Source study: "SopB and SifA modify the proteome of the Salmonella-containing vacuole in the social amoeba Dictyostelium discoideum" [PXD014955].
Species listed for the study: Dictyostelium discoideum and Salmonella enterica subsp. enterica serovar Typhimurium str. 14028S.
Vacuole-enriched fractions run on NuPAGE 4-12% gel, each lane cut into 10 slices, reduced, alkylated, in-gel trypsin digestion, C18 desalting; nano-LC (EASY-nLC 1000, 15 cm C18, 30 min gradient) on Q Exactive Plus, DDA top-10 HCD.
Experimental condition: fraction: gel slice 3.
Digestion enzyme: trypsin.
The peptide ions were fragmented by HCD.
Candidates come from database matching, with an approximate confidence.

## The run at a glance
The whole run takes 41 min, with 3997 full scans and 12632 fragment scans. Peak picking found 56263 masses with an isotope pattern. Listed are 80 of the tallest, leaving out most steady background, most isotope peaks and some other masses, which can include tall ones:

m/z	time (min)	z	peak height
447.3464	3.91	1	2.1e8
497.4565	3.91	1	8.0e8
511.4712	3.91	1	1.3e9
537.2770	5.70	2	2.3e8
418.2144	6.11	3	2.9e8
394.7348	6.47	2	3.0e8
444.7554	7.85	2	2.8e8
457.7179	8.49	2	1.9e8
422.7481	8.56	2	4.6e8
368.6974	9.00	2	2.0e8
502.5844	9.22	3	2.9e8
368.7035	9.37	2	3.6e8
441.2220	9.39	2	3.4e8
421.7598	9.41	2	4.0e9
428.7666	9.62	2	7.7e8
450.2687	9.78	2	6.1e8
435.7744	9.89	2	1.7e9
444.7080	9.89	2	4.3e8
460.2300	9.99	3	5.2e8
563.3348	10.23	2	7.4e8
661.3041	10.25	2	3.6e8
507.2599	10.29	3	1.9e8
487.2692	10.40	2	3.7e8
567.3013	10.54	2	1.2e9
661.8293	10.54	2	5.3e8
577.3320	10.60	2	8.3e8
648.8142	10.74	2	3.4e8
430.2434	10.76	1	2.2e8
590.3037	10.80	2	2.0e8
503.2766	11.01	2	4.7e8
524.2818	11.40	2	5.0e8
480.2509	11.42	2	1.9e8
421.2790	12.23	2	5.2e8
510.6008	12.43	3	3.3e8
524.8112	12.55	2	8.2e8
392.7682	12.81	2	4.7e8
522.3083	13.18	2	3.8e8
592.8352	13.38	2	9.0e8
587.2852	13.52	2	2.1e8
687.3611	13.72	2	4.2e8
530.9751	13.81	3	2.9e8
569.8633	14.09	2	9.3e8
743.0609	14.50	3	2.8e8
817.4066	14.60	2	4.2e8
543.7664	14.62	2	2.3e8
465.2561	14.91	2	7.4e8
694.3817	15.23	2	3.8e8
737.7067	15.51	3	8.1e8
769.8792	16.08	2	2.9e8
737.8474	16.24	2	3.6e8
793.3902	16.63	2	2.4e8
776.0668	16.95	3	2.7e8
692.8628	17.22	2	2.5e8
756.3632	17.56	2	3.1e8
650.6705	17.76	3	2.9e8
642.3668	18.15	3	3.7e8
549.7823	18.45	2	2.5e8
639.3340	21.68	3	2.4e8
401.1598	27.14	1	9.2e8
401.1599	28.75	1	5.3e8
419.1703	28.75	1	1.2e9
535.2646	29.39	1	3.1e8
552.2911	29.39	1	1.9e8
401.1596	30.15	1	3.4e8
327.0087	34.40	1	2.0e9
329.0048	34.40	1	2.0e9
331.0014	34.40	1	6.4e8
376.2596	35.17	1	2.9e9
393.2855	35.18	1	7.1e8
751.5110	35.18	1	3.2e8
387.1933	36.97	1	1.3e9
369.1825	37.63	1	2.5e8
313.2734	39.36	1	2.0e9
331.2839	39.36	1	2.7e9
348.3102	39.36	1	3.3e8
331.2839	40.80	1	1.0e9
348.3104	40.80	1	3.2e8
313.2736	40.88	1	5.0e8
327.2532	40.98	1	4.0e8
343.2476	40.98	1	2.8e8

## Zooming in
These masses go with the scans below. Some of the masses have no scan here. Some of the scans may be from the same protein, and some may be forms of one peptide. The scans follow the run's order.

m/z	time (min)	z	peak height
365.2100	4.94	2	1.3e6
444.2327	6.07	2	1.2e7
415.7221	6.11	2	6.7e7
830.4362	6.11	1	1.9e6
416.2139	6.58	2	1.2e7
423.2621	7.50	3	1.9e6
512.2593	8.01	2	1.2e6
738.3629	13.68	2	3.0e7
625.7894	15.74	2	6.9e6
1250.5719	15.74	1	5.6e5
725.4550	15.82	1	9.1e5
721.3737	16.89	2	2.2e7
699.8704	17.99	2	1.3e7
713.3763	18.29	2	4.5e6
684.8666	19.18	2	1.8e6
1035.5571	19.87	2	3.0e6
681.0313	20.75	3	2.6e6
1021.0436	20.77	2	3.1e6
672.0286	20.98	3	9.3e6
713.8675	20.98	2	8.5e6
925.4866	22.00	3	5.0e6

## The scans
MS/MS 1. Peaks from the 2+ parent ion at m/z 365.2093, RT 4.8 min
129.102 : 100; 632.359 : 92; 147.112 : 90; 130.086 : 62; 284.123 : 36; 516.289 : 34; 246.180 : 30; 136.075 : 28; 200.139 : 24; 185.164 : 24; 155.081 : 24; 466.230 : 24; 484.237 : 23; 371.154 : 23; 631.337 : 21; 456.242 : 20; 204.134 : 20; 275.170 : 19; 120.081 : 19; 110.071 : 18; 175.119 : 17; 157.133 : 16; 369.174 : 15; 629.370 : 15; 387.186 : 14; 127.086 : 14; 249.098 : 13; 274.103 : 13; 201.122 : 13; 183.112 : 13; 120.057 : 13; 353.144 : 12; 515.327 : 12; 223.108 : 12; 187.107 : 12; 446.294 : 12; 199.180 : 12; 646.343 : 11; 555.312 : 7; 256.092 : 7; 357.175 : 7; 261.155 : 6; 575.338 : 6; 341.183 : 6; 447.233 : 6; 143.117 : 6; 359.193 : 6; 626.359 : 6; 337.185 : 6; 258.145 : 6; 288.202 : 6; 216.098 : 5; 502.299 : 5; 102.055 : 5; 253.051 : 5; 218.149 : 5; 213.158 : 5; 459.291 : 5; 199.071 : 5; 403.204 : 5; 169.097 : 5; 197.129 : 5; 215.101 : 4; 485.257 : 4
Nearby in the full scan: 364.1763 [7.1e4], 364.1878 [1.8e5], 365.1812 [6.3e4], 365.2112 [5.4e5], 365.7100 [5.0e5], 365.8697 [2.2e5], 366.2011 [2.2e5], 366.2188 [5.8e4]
Peptide call: PGESLVK [99%]
Source protein: Major vault protein beta (mvpB, P54659)
What each peak is: imm(E) (102.055); a2 (127.086); y1-H2O (129.102); y1-NH3 (130.086); y1 (147.112); b2 (155.081); SL-H2O internal (183.112); LV-CO internal (185.164); SL internal (201.122); LV internal (213.158); y2 (246.180); GES-H2O internal (256.092); GES internal (274.103); b3 (284.123); b4-H2O (353.144); b4 (371.154); GESL internal (387.186); y4 (446.294); a5 (456.242); b5-H2O (466.230); b5 (484.237); y5 (575.338); y6 (632.359)

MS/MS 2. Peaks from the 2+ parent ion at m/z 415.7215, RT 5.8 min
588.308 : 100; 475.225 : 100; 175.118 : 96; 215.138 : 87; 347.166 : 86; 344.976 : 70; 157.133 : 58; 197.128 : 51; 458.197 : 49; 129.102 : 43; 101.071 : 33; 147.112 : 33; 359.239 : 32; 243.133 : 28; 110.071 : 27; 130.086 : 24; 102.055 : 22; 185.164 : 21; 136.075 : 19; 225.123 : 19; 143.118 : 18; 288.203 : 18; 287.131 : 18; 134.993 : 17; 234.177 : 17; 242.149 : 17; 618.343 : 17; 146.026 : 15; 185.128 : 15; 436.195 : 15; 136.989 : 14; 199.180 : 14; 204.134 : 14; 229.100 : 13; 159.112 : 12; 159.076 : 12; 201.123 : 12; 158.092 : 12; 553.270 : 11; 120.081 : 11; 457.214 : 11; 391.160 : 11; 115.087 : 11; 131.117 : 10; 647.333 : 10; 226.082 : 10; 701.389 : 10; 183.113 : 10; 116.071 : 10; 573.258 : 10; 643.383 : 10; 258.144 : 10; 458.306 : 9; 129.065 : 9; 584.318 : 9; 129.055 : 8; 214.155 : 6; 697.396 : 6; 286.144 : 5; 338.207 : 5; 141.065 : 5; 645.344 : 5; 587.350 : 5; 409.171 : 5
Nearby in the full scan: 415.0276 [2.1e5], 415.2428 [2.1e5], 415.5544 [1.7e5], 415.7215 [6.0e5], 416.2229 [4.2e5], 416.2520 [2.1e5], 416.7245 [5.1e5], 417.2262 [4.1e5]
Peptide call: ELLQGDR [98%]
Source protein: Major vault protein beta (mvpB, P54659)
What each peak is: imm(Q) (101.071); a1 (102.055); y1-NH3 (158.092); y1 (175.118); LQ-CO internal (214.155); a2 (215.138); b2-H2O (225.123); LQ internal (242.149); b2 (243.133); y5-NH3 2+ (286.144); b3-H2O (338.207); y3 (347.166); y4-H2O (457.214); y4-NH3 (458.197); y4 (475.225); y5 (588.308); y6 (701.389)

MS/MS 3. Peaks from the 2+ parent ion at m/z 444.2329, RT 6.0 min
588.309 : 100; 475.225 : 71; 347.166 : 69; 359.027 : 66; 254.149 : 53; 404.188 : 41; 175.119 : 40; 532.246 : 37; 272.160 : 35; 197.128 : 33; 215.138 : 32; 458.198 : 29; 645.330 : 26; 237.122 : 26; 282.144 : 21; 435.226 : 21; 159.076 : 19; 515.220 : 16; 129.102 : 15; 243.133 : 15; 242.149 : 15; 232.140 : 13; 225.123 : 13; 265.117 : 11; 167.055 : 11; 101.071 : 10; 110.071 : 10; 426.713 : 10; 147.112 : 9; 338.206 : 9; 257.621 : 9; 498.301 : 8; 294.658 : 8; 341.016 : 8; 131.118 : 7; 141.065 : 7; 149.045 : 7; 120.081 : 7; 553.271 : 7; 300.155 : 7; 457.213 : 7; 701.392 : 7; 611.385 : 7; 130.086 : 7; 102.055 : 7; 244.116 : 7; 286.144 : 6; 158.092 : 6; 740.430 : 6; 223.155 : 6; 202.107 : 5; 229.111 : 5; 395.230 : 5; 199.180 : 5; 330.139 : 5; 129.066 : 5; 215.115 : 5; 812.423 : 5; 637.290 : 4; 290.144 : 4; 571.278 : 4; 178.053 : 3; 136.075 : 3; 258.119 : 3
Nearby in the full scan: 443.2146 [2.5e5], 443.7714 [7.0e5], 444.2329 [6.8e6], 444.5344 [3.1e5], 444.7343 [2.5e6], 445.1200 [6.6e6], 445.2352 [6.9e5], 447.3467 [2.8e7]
Peptide call: no peptide assigned

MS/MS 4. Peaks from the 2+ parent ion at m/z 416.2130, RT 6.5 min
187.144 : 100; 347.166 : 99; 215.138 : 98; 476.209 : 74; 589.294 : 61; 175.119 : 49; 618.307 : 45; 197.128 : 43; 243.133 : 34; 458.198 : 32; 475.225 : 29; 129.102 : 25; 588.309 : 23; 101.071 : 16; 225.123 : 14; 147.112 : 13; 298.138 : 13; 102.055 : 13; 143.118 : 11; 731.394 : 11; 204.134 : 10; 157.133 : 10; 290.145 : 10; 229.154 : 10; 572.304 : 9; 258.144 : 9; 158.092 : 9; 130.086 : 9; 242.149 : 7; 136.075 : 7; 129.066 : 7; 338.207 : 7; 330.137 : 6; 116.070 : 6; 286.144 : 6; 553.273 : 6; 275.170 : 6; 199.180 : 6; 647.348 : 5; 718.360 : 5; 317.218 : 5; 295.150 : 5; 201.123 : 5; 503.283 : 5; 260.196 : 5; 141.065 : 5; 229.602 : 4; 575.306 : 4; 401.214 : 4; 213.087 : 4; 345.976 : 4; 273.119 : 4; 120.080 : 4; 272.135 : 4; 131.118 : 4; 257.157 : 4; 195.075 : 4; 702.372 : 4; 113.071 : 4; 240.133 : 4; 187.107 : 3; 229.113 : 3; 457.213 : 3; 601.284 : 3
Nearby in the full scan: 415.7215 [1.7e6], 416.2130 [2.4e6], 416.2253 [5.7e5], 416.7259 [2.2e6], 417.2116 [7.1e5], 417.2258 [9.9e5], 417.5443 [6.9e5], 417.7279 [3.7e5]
Compared with scan 2, the neutral mass is about 0.98 Da heavier. Recurring here: scan 2's b2, y1 and y3. Shifted by that mass: scan 2's y4 to 476.209, y5 to 589.294, y6 to 702.372.
Peptide call: ELLQ[Deamidated]GDR [98%]
Source protein: Major vault protein beta (mvpB, P54659)
What each peak is: a1 (102.055); y1-NH3 (158.092); y1 (175.119); a2 (215.138); b2-H2O (225.123); y4-H2O 2+ (229.602); b2 (243.133); y2-H2O (272.135); y2-NH3 (273.119); y5-H2O 2+ (286.144); y2 (290.145); y5 2+ (295.150); y3-NH3 (330.137); b3-H2O (338.207); y3 (347.166); y4-H2O (458.198); y4 (476.209); y5 (589.294); y6 (702.372)

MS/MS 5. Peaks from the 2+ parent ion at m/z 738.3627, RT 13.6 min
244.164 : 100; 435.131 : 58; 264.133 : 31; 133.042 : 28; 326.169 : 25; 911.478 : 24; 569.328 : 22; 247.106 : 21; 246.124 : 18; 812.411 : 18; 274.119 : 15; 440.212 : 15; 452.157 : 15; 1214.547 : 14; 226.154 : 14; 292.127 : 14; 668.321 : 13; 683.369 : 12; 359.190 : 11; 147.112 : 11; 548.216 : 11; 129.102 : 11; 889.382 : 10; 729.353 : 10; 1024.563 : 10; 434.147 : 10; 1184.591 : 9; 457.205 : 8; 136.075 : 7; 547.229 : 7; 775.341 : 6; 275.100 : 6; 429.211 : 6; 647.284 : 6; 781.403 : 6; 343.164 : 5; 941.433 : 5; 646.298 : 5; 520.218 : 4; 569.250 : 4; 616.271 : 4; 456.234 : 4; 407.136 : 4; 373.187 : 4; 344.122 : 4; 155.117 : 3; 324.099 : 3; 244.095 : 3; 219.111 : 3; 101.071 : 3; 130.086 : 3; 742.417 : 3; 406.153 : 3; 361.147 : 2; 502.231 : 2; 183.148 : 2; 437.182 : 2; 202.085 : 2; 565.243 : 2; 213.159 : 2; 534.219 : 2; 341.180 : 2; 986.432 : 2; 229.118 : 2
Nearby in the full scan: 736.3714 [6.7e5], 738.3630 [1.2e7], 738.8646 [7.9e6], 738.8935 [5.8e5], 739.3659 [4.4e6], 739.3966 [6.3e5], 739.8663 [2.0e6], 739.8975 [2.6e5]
Peptide call: QYC[Carbamidomethyl]IVENPIDPK [99%]
Source protein: Major vault protein beta (mvpB, P54659)
What each peak is: a1 (101.071); y1-H2O (129.102); y1-NH3 (130.086); imm(C(cam)) (133.042); imm(Y) (136.075); y1 (147.112); IV internal (213.159); y2-H2O (226.154); VE internal (229.118); y2 (244.164); a2 (264.133); b2-H2O (274.119); b2-NH3 (275.100); b2 (292.127); YC[Carbamidomethyl] internal (324.099); PID internal (326.169); y3-H2O (341.180); y3 (359.190); C[Carbamidomethyl]IV internal (373.187); b3-H2O (434.147); b3-NH3 (435.131); YC[Carbamidomethyl]I internal (437.182); VENP internal (440.212); b3 (452.157); C[Carbamidomethyl]IVE internal (502.231); b4-H2O (547.229); b4-NH3 (548.216); b4 (565.243); y5 (569.328); b5-H2O (646.298); b5-NH3 (647.284); y6 (683.369); prec-H2O 2+ (729.353); b6-H2O (775.341); y7 (812.411); b7-H2O (889.382); y8 (911.478); b8-H2O (986.432); y9 (1024.563); y10 (1184.591); b10-H2O (1214.547)

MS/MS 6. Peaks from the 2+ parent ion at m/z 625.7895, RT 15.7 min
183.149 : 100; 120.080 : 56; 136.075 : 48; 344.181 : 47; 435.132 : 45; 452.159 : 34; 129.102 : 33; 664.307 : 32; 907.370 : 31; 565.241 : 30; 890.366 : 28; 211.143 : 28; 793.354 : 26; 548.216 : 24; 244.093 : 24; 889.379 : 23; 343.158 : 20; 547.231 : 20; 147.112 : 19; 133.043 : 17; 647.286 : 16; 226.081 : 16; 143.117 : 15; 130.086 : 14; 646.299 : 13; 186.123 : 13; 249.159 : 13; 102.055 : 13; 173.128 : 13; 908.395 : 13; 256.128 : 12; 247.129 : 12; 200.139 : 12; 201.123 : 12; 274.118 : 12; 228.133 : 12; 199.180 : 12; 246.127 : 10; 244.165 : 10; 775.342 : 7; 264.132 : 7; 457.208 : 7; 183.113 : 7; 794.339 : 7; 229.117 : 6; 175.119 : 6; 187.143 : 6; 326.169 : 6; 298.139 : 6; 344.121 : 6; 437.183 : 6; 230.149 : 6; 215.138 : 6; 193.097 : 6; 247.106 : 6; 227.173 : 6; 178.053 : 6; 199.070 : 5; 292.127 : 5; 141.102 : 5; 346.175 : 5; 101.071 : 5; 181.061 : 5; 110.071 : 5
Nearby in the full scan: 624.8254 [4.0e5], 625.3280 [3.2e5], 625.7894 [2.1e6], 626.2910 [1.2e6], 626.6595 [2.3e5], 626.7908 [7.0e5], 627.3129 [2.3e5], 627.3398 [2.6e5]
Compared with scan 5, the neutral mass is about 225.15 Da lighter. The peaks in common include scan 5's b2, b3 and b4. Moved by the same mass: that scan's y5 to 344.181 (y3 here).
Peptide call: QYC[Carbamidomethyl]IVENPID [99%]
Source protein: Major vault protein beta (mvpB, P54659)
What each peak is: a1 (101.071); imm(E) (102.055); imm(C(cam)) (133.043); imm(Y) (136.075); PI-CO internal (183.149); PI internal (211.143); EN-H2O internal (226.081); y2-H2O (229.117); EN internal (244.093); y2 (247.129); a2 (264.132); b2-H2O (274.118); b2 (292.127); y3-H2O (326.169); VEN internal (343.158); y3 (344.181); b3-NH3 (435.132); YC[Carbamidomethyl]I internal (437.183); b3 (452.159); b4-H2O (547.231); b4-NH3 (548.216); b4 (565.241); b5-H2O (646.299); b5-NH3 (647.286); b5 (664.307); b6-H2O (775.342); b6 (793.354); b7-H2O (889.379); b7-NH3 (890.366)

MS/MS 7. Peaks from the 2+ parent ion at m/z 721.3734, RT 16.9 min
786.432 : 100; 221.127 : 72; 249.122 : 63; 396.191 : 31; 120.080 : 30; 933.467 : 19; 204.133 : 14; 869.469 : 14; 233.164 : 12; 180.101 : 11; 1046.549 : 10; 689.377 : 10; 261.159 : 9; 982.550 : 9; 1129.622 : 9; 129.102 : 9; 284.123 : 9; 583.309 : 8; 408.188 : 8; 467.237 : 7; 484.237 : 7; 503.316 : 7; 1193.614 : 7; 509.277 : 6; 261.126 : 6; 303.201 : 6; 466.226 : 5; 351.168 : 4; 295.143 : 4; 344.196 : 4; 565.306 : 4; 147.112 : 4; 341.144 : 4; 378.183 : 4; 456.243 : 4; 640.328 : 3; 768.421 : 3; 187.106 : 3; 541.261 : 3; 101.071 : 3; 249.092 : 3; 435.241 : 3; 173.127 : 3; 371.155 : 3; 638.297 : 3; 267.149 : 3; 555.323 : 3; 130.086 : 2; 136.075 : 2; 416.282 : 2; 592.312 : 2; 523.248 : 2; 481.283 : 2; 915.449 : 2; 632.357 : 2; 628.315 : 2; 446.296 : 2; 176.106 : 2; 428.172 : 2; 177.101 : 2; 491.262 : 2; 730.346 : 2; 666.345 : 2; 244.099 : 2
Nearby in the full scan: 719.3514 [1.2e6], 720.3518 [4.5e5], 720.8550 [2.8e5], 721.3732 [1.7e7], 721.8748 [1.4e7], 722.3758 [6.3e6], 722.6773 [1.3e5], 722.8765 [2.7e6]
Peptide call: unknown

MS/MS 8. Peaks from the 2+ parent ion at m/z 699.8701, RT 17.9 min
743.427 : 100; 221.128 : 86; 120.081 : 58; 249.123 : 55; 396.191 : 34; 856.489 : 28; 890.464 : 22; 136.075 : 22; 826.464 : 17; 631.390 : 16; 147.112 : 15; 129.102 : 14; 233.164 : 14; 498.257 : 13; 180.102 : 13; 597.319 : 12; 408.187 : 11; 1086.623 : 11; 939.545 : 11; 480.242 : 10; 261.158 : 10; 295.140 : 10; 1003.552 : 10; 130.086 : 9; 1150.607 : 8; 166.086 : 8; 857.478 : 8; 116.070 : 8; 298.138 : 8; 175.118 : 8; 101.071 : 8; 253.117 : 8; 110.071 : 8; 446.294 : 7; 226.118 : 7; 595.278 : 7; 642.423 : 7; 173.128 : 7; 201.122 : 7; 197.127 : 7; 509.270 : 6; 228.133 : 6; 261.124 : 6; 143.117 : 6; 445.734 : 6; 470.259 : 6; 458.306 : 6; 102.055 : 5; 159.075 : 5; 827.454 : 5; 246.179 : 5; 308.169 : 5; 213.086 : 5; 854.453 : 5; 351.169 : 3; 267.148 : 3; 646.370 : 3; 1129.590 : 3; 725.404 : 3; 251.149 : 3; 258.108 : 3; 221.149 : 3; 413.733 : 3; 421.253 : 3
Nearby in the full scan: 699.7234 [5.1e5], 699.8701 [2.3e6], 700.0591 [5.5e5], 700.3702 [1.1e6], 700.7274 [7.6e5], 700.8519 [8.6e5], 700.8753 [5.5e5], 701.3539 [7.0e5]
Against scan 1, the neutral mass is about 669.32 Da heavier. Recurring here: that scan's y1, y2 and y4.
Peptide call: TFFLM[Oxidation]PGE[Methyl]SLVK [85%]
Source protein: Major vault protein beta (mvpB, P54659)
What each peak is: imm(F) (120.081); y1-H2O (129.102); y1-NH3 (130.086); y1 (147.112); SL-CO internal (173.128); SL internal (201.122); a2 (221.128); FL-CO internal (233.164); y2 (246.179); b2 (249.123); LM[Oxidation] internal (261.124); FL internal (261.158); FF-CO internal (267.148); FF internal (295.140); PGE[Methyl] internal (298.138); b3 (396.191); y8-CH4SO 2+ (413.733); y8 2+ (445.734); y4 (446.294); PGE[Methyl]SL internal (498.257); b4 (509.270); PGE[Methyl]SLV internal (597.319); y6 (646.370); y7 (743.427); y8-CH4SO (826.464); y8 (890.464); y9-CH4SO (939.545); y9 (1003.552); y10 (1150.607)

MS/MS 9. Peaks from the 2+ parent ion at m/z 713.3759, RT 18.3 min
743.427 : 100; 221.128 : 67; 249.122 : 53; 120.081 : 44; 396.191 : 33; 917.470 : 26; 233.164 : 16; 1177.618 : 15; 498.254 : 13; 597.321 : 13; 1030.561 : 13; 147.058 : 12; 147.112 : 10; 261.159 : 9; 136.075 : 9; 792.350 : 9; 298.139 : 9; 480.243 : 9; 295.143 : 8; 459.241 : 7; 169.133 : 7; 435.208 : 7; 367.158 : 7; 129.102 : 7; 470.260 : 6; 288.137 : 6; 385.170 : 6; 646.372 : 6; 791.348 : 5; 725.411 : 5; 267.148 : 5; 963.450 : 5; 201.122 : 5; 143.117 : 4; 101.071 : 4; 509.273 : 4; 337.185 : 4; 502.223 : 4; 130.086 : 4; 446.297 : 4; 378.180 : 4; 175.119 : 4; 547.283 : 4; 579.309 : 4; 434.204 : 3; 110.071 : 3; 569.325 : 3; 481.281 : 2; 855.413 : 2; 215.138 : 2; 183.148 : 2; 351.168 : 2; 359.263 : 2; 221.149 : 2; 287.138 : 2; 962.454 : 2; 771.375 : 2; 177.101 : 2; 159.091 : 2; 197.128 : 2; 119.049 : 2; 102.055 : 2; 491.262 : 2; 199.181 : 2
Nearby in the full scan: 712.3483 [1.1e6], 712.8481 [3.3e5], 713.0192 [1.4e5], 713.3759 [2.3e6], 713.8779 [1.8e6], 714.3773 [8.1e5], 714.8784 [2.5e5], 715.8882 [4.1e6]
Relative to scan 8, the neutral mass is about 27.01 Da heavier. Recurring here: that scan's b2, b3, b4, y1 and y4. Moved by the same mass, divided by the ion's charge: that scan's y8 to 917.470, y8 2+ to 459.241, y9 to 1030.561, y10 to 1177.618.
Peptide call: TFFLMPGE[Carbamidomethyl]SLVK [55%]; or TFFLM[Carbamidomethyl]PGESLVK [20%]
Source protein: Major vault protein beta (mvpB, P54659), if the peptide is right
What each peak is (top candidate): imm(F) (120.081); y1-H2O (129.102); y1-NH3 (130.086); y1 (147.112); SL internal (201.122); a2 (221.128); FL-CO internal (233.164); b2 (249.122); FL internal (261.159); FF-CO internal (267.148); FF internal (295.143); y3 (359.263); b3-H2O (378.180); b3 (396.191); y4 (446.297); y8 2+ (459.241); a4 (481.281); b4-H2O (491.262); b4 (509.273); y8 (917.470); b8-H2O (962.454); y9 (1030.561); y10 (1177.618)

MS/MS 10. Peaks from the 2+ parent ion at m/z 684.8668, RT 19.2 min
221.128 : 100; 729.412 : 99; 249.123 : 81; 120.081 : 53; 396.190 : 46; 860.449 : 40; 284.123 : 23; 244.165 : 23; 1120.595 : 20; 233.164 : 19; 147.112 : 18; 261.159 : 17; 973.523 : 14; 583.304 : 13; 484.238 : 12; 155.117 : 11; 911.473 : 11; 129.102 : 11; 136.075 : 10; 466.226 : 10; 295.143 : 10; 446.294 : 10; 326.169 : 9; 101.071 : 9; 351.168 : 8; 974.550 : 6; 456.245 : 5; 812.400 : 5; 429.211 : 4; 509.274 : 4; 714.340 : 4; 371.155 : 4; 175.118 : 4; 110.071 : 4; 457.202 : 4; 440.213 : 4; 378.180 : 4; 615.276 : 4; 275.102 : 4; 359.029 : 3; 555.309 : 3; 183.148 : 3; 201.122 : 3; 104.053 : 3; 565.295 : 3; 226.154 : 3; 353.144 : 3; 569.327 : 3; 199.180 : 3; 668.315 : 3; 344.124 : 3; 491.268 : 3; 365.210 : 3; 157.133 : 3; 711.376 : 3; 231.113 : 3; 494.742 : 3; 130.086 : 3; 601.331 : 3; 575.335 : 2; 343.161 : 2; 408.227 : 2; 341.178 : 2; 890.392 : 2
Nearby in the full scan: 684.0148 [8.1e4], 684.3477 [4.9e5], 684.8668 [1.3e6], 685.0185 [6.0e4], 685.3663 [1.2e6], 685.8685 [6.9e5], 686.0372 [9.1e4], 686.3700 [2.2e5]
Compared with scan 1, the neutral mass is about 639.32 Da heavier. Recurring here: that scan's y1, y4 and y5.
Peptide call: TFFLMPGESLVK [99%]
Source protein: Major vault protein beta (mvpB, P54659)
What each peak is: imm(M) (104.053); imm(F) (120.081); y1-H2O (129.102); y1-NH3 (130.086); y1 (147.112); SL internal (201.122); a2 (221.128); b2-H2O (231.113); FL-CO internal (233.164); b2 (249.123); FL internal (261.159); PGE internal (284.123); FF internal (295.143); y7 2+ (365.210); PGES internal (371.155); b3-H2O (378.180); b3 (396.190); FFL internal (408.227); y4 (446.294); PGESL internal (484.238); b4-H2O (491.268); b4 (509.274); y5 (575.335); PGESLV internal (583.304); y7 (729.412); y8 (860.449); y9 (973.523); y10 (1120.595)

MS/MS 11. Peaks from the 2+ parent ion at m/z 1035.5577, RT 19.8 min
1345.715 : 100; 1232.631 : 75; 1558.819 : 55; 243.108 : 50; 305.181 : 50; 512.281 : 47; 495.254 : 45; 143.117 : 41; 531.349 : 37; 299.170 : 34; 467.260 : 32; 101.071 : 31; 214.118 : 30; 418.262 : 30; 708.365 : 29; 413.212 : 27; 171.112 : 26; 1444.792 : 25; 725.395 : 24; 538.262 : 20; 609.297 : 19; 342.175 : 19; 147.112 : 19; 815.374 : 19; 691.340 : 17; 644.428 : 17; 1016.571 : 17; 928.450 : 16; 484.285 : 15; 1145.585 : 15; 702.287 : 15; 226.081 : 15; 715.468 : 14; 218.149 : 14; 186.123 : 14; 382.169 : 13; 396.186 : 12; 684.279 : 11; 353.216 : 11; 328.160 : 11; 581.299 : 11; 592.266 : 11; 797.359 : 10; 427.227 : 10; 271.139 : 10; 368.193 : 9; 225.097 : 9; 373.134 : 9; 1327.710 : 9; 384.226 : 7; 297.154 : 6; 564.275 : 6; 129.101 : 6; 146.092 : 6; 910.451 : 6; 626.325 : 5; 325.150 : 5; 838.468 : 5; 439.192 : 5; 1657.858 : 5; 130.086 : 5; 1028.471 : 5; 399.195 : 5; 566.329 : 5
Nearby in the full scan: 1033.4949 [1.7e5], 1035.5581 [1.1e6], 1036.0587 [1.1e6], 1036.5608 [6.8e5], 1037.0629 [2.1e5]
Peptide call: GIQNVNVLSED[Carbamidomethyl]EALLLSAK [40%]; or GIQNVNVLSEDE[Carbamidomethyl]ALLLSAK [35%]
Source protein: Major vault protein beta (mvpB, P54659), if the peptide is right
What each peak is (top candidate): imm(Q) (101.071); y1-H2O (129.101); y1-NH3 (130.086); a2 (143.117); y1 (147.112); b2 (171.112); NV-CO internal (186.123); NV internal (214.118); y2 (218.149); QN internal (243.108); b3 (299.170); y3 (305.181); NVN internal (328.160); QNV internal (342.175); D[Carbamidomethyl]EA internal (373.134); b4-NH3 (396.186); b4 (413.212); y4 (418.262); NVNV internal (427.227); a5 (484.285); b5-NH3 (495.254); b5 (512.281); y5 (531.349); b6-NH3 (609.297); b6 (626.325); y6 (644.428); b7-NH3 (708.365); y7 (715.468); b7 (725.395); b8 (838.468); y10 (1145.585); y11 (1232.631); y12-H2O (1327.710); y12 (1345.715); y13 (1444.792); y14 (1558.819)

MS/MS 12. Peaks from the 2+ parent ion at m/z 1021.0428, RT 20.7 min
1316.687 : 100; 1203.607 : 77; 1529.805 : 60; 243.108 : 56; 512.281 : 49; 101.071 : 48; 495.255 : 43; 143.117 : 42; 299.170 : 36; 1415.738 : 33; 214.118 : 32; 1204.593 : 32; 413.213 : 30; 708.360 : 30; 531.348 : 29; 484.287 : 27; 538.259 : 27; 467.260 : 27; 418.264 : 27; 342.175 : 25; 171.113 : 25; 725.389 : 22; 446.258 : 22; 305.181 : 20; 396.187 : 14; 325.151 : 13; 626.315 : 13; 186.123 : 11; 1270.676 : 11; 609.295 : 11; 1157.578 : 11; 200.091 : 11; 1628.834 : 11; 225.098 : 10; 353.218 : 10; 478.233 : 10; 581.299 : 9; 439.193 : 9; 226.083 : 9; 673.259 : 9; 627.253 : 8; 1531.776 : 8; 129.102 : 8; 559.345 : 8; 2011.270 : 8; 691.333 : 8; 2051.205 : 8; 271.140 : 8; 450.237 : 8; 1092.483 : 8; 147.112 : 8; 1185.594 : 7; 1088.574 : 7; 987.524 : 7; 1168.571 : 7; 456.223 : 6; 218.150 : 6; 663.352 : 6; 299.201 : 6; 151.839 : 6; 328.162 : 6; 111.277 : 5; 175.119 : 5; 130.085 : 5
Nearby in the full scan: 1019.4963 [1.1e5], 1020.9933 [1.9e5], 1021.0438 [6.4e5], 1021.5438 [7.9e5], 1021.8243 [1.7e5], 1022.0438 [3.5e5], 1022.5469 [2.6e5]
Peptide call: GIQNVNVLS[Formyl]EDEALLLSAK [85%]
Source protein: Major vault protein beta (mvpB, P54659)
What each peak is: imm(Q) (101.071); y1-H2O (129.102); y1-NH3 (130.085); a2 (143.117); y1 (147.112); b2 (171.113); NV-CO internal (186.123); NV internal (214.118); y2 (218.150); QN internal (243.108); b3 (299.170); y3 (305.181); NVN internal (328.162); QNV internal (342.175); b4-NH3 (396.187); b4 (413.213); y4 (418.264); a5 (484.287); b5-NH3 (495.255); b5 (512.281); y5 (531.348); b6-NH3 (609.295); b6 (626.315); b7-NH3 (708.360); b7 (725.389); y10 (1088.574); y11-H2O (1185.594); y11 (1203.607); y12 (1316.687); y14 (1529.805)

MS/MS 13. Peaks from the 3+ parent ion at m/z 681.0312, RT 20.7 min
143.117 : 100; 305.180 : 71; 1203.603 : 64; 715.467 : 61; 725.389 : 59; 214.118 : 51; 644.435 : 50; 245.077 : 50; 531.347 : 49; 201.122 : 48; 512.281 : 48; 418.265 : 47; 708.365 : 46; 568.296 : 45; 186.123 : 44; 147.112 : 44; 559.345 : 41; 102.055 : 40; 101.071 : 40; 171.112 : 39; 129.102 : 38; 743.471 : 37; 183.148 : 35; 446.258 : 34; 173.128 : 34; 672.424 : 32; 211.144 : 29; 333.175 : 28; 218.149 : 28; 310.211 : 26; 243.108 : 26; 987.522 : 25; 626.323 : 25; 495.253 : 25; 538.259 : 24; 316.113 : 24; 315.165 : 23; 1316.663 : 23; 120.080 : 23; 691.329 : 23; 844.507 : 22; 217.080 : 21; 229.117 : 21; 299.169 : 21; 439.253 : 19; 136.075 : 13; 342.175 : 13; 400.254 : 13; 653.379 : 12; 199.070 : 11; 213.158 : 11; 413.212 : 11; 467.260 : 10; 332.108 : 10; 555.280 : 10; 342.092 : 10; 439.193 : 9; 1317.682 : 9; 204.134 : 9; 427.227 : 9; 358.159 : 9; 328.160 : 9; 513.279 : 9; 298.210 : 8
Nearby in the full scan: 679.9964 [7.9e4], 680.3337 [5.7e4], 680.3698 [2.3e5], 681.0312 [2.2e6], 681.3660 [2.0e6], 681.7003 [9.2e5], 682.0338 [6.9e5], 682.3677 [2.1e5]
The same neutral mass as scan 12, at another charge and at about the same time. The peaks in common include that scan's b6, b7, y1, y2, y3, y4, y5 and y11.
Peptide call: GIQNVNVLS[Formyl]EDEALLLSAK [70%]
Source protein: Major vault protein beta (mvpB, P54659), if the peptide is right
What each peak is: imm(Q) (101.071); imm(E) (102.055); y1-H2O (129.102); a2 (143.117); y1 (147.112); b2 (171.112); NV-CO internal (186.123); y2-NH3 (201.122); VL internal (213.158); NV internal (214.118); S[Formyl]E-CO internal (217.080); y2 (218.149); LS[Formyl] internal (229.117); QN internal (243.108); S[Formyl]E internal (245.077); ALL internal (298.210); b3 (299.169); y3 (305.180); DEA internal (316.113); NVN internal (328.160); QNV internal (342.175); LS[Formyl]E internal (358.159); y4-H2O (400.254); b4 (413.212); y4 (418.265); NVNV internal (427.227); b5-NH3 (495.253); b5 (512.281); y5 (531.347); b6 (626.323); y6 (644.435); b7-NH3 (708.365); y7 (715.467); b7 (725.389); y8 (844.507); y11 (1203.603)

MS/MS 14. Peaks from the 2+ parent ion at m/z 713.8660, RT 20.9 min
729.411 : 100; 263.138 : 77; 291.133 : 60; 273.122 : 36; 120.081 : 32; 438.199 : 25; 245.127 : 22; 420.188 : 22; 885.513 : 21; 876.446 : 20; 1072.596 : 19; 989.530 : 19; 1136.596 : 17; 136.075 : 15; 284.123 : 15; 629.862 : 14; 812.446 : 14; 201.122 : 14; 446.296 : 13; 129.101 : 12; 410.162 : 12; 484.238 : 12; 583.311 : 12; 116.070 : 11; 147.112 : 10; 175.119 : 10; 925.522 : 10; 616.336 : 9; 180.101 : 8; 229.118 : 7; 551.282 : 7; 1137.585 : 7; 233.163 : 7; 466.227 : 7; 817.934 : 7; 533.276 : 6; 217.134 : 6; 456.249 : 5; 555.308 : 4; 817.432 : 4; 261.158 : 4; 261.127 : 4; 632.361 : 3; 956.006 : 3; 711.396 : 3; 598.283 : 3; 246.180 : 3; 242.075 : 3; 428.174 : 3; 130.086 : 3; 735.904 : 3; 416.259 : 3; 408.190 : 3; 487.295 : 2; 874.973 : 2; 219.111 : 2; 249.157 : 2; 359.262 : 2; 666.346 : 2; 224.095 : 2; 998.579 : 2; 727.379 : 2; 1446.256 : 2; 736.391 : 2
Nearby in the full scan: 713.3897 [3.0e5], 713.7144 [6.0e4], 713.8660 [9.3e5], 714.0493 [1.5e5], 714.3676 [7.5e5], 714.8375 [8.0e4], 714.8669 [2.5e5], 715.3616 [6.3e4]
Relative to scan 8, this peptide measures about 27.99 Da heavier. Recurring here: scan 8's y1, y2 and y4.
Peptide call: [Acetyl]-TFFLM[Oxidation]PGESLVK [85%]
Source protein: Major vault protein beta (mvpB, P54659)
What each peak is: a1 (116.070); imm(F) (120.081); y1-H2O (129.101); y1-NH3 (130.086); y1 (147.112); SL internal (201.122); FL-CO internal (233.163); y2 (246.180); LM[Oxidation] internal (261.127); FL internal (261.158); a2 (263.138); b2-H2O (273.122); PGE internal (284.123); b2 (291.133); y3 (359.262); FLM[Oxidation] internal (408.190); b3-H2O (420.188); b3 (438.199); y4 (446.296); PGESL internal (484.238); b4-H2O (533.276); b4 (551.282); y6 (632.361); y7-H2O (711.396); y7 (729.411); y8-CH4SO (812.446); y8 (876.446); y9 (989.530); y10-CH4SO (1072.596); y10 (1136.596)

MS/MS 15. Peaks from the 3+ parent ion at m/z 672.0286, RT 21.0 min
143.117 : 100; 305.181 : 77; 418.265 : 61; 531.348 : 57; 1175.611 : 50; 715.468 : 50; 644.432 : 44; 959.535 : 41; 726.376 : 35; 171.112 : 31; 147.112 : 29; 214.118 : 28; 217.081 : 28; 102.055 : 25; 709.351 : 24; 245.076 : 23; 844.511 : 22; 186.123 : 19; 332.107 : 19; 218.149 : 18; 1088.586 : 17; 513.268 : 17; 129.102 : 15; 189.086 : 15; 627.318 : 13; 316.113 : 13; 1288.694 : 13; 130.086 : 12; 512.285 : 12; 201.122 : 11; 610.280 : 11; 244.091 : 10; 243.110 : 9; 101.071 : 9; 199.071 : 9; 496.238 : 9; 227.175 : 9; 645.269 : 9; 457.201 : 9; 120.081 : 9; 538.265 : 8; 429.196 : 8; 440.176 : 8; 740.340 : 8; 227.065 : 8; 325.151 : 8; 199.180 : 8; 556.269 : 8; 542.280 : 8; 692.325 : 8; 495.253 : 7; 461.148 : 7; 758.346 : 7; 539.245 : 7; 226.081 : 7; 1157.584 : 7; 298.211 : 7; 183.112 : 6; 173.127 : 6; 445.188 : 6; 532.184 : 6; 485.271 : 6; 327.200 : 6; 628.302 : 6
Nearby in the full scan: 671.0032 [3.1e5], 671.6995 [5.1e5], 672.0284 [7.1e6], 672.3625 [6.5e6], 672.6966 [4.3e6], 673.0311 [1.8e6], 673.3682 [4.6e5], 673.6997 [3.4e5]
Against scan 12, this peptide measures about 27.01 Da lighter. Recurring here: scan 12's b2, y1, y2, y3, y4, y5 and y10.
Peptide call: GIQ[Deamidated]NVNVLSEDEALLLSAK [65%]; or GIQN[Deamidated]VNVLSEDEALLLSAK [30%]
Source protein: Major vault protein beta (mvpB, P54659)
What each peak is (top candidate): imm(E) (102.055); y1-H2O (129.102); y1-NH3 (130.086); a2 (143.117); y1 (147.112); b2 (171.112); NV-CO internal (186.123); SE-CO internal (189.086); SE-H2O internal (199.071); LL-CO internal (199.180); y2-NH3 (201.122); NV internal (214.118); SE internal (217.081); y2 (218.149); ED-H2O internal (227.065); LL internal (227.175); Q[Deamidated]N internal (244.091); ED internal (245.076); ALL internal (298.211); y3 (305.181); DEA internal (316.113); NVL internal (327.200); SED internal (332.107); y4 (418.265); DEAL internal (429.196); Q[Deamidated]NVN internal (457.201); SEDE internal (461.148); a5 (485.271); b5-H2O (495.253); b5-NH3 (496.238); b5 (513.268); y5 (531.348); b6-NH3 (610.280); y6 (644.432); b7-NH3 (709.351); y7 (715.468); b7 (726.376); y8 (844.511); y9 (959.535); y10 (1088.586); y11 (1175.611); y12 (1288.694)

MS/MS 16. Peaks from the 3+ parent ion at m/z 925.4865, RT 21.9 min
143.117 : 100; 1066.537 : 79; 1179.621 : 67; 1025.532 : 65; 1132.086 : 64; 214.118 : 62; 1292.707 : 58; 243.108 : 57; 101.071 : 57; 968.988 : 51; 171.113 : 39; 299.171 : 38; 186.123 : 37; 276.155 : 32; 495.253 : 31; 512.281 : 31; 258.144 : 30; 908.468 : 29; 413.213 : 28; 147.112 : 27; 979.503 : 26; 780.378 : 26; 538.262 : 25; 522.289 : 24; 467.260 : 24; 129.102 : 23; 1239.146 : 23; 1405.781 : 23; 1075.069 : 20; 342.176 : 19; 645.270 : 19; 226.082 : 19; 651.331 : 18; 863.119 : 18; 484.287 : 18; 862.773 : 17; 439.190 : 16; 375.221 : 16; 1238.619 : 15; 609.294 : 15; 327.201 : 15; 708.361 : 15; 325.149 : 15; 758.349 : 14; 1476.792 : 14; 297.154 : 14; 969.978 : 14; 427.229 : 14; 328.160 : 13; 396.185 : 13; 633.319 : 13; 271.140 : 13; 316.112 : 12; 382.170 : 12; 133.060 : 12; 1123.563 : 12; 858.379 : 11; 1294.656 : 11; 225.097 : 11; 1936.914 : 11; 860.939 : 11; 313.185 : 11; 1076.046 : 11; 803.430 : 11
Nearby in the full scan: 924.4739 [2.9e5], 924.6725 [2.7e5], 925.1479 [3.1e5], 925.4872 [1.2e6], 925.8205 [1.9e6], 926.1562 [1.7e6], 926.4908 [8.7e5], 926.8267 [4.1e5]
Compared with scan 12, this peptide measures about 733.37 Da heavier. Shared peaks include that scan's b2, b3, b4, b5 and y1.
Peptide call: GIQNVNVLSEDEALLLSAKEEFVEK [99%]
Source protein: Major vault protein beta (mvpB, P54659)
What each peak is: imm(Q) (101.071); y1-H2O (129.102); a2 (143.117); y1 (147.112); b2 (171.113); NV-CO internal (186.123); NV internal (214.118); QN internal (243.108); y2-H2O (258.144); y2 (276.155); b3 (299.171); VNV internal (313.185); DEA internal (316.112); NVL internal (327.201); NVN internal (328.160); QNV internal (342.176); y3 (375.221); b4-NH3 (396.185); b4 (413.213); NVNV internal (427.229); a5 (484.287); b5-NH3 (495.253); b5 (512.281); y4 (522.289); b6-NH3 (609.294); y5-H2O (633.319); y5 (651.331); b7-NH3 (708.361); y6 (780.378); y14 2+ (803.430); y7 (908.468); y17 2+ (968.988); y8 (979.503); y18 2+ (1025.532); y9 (1066.537); y19 2+ (1075.069); y20-NH3 2+ (1123.563); y20 2+ (1132.086); y10 (1179.621); y11 (1292.707); y12 (1405.781)

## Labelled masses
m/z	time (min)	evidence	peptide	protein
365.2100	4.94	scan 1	PGESLVK	mvpB
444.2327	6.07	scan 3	not assigned	-
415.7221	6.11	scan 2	ELLQGDR	mvpB
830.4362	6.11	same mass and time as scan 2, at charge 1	ELLQGDR	mvpB
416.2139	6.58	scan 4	ELLQ[Deamidated]GDR	mvpB
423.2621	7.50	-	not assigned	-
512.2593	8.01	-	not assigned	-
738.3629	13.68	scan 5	QYC[Carbamidomethyl]IVENPIDPK	mvpB
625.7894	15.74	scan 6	QYC[Carbamidomethyl]IVENPID	mvpB
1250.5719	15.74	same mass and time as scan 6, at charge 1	QYC[Carbamidomethyl]IVENPID	mvpB
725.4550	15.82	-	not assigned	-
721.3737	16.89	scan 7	not assigned	-
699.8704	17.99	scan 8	TFFLM[Oxidation]PGE[Methyl]SLVK	mvpB
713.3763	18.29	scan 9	TFFLMPGE[Carbamidomethyl]SLVK (uncertain)	mvpB, if the peptide is right
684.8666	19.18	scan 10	TFFLMPGESLVK	mvpB
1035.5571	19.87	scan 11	GIQNVNVLSED[Carbamidomethyl]EALLLSAK (only a guess)	mvpB, if the peptide is right
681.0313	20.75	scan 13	GIQNVNVLS[Formyl]EDEALLLSAK (uncertain)	mvpB, if the peptide is right
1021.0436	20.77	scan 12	GIQNVNVLS[Formyl]EDEALLLSAK	mvpB
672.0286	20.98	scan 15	GIQ[Deamidated]NVNVLSEDEALLLSAK (site uncertain)	mvpB
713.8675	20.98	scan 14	[Acetyl]-TFFLM[Oxidation]PGESLVK	mvpB
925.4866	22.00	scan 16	GIQNVNVLSEDEALLLSAKEEFVEK	mvpB

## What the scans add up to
- Scans 1, 2, 4, 5, 6, 8, 10, 12, 14, 15 and 16: 7 peptides of Major vault protein beta (mvpB, P54659). These scans cover residues 288-299 and 309-352 of its 846 residues. Scans 9, 11 and 13 may belong here too.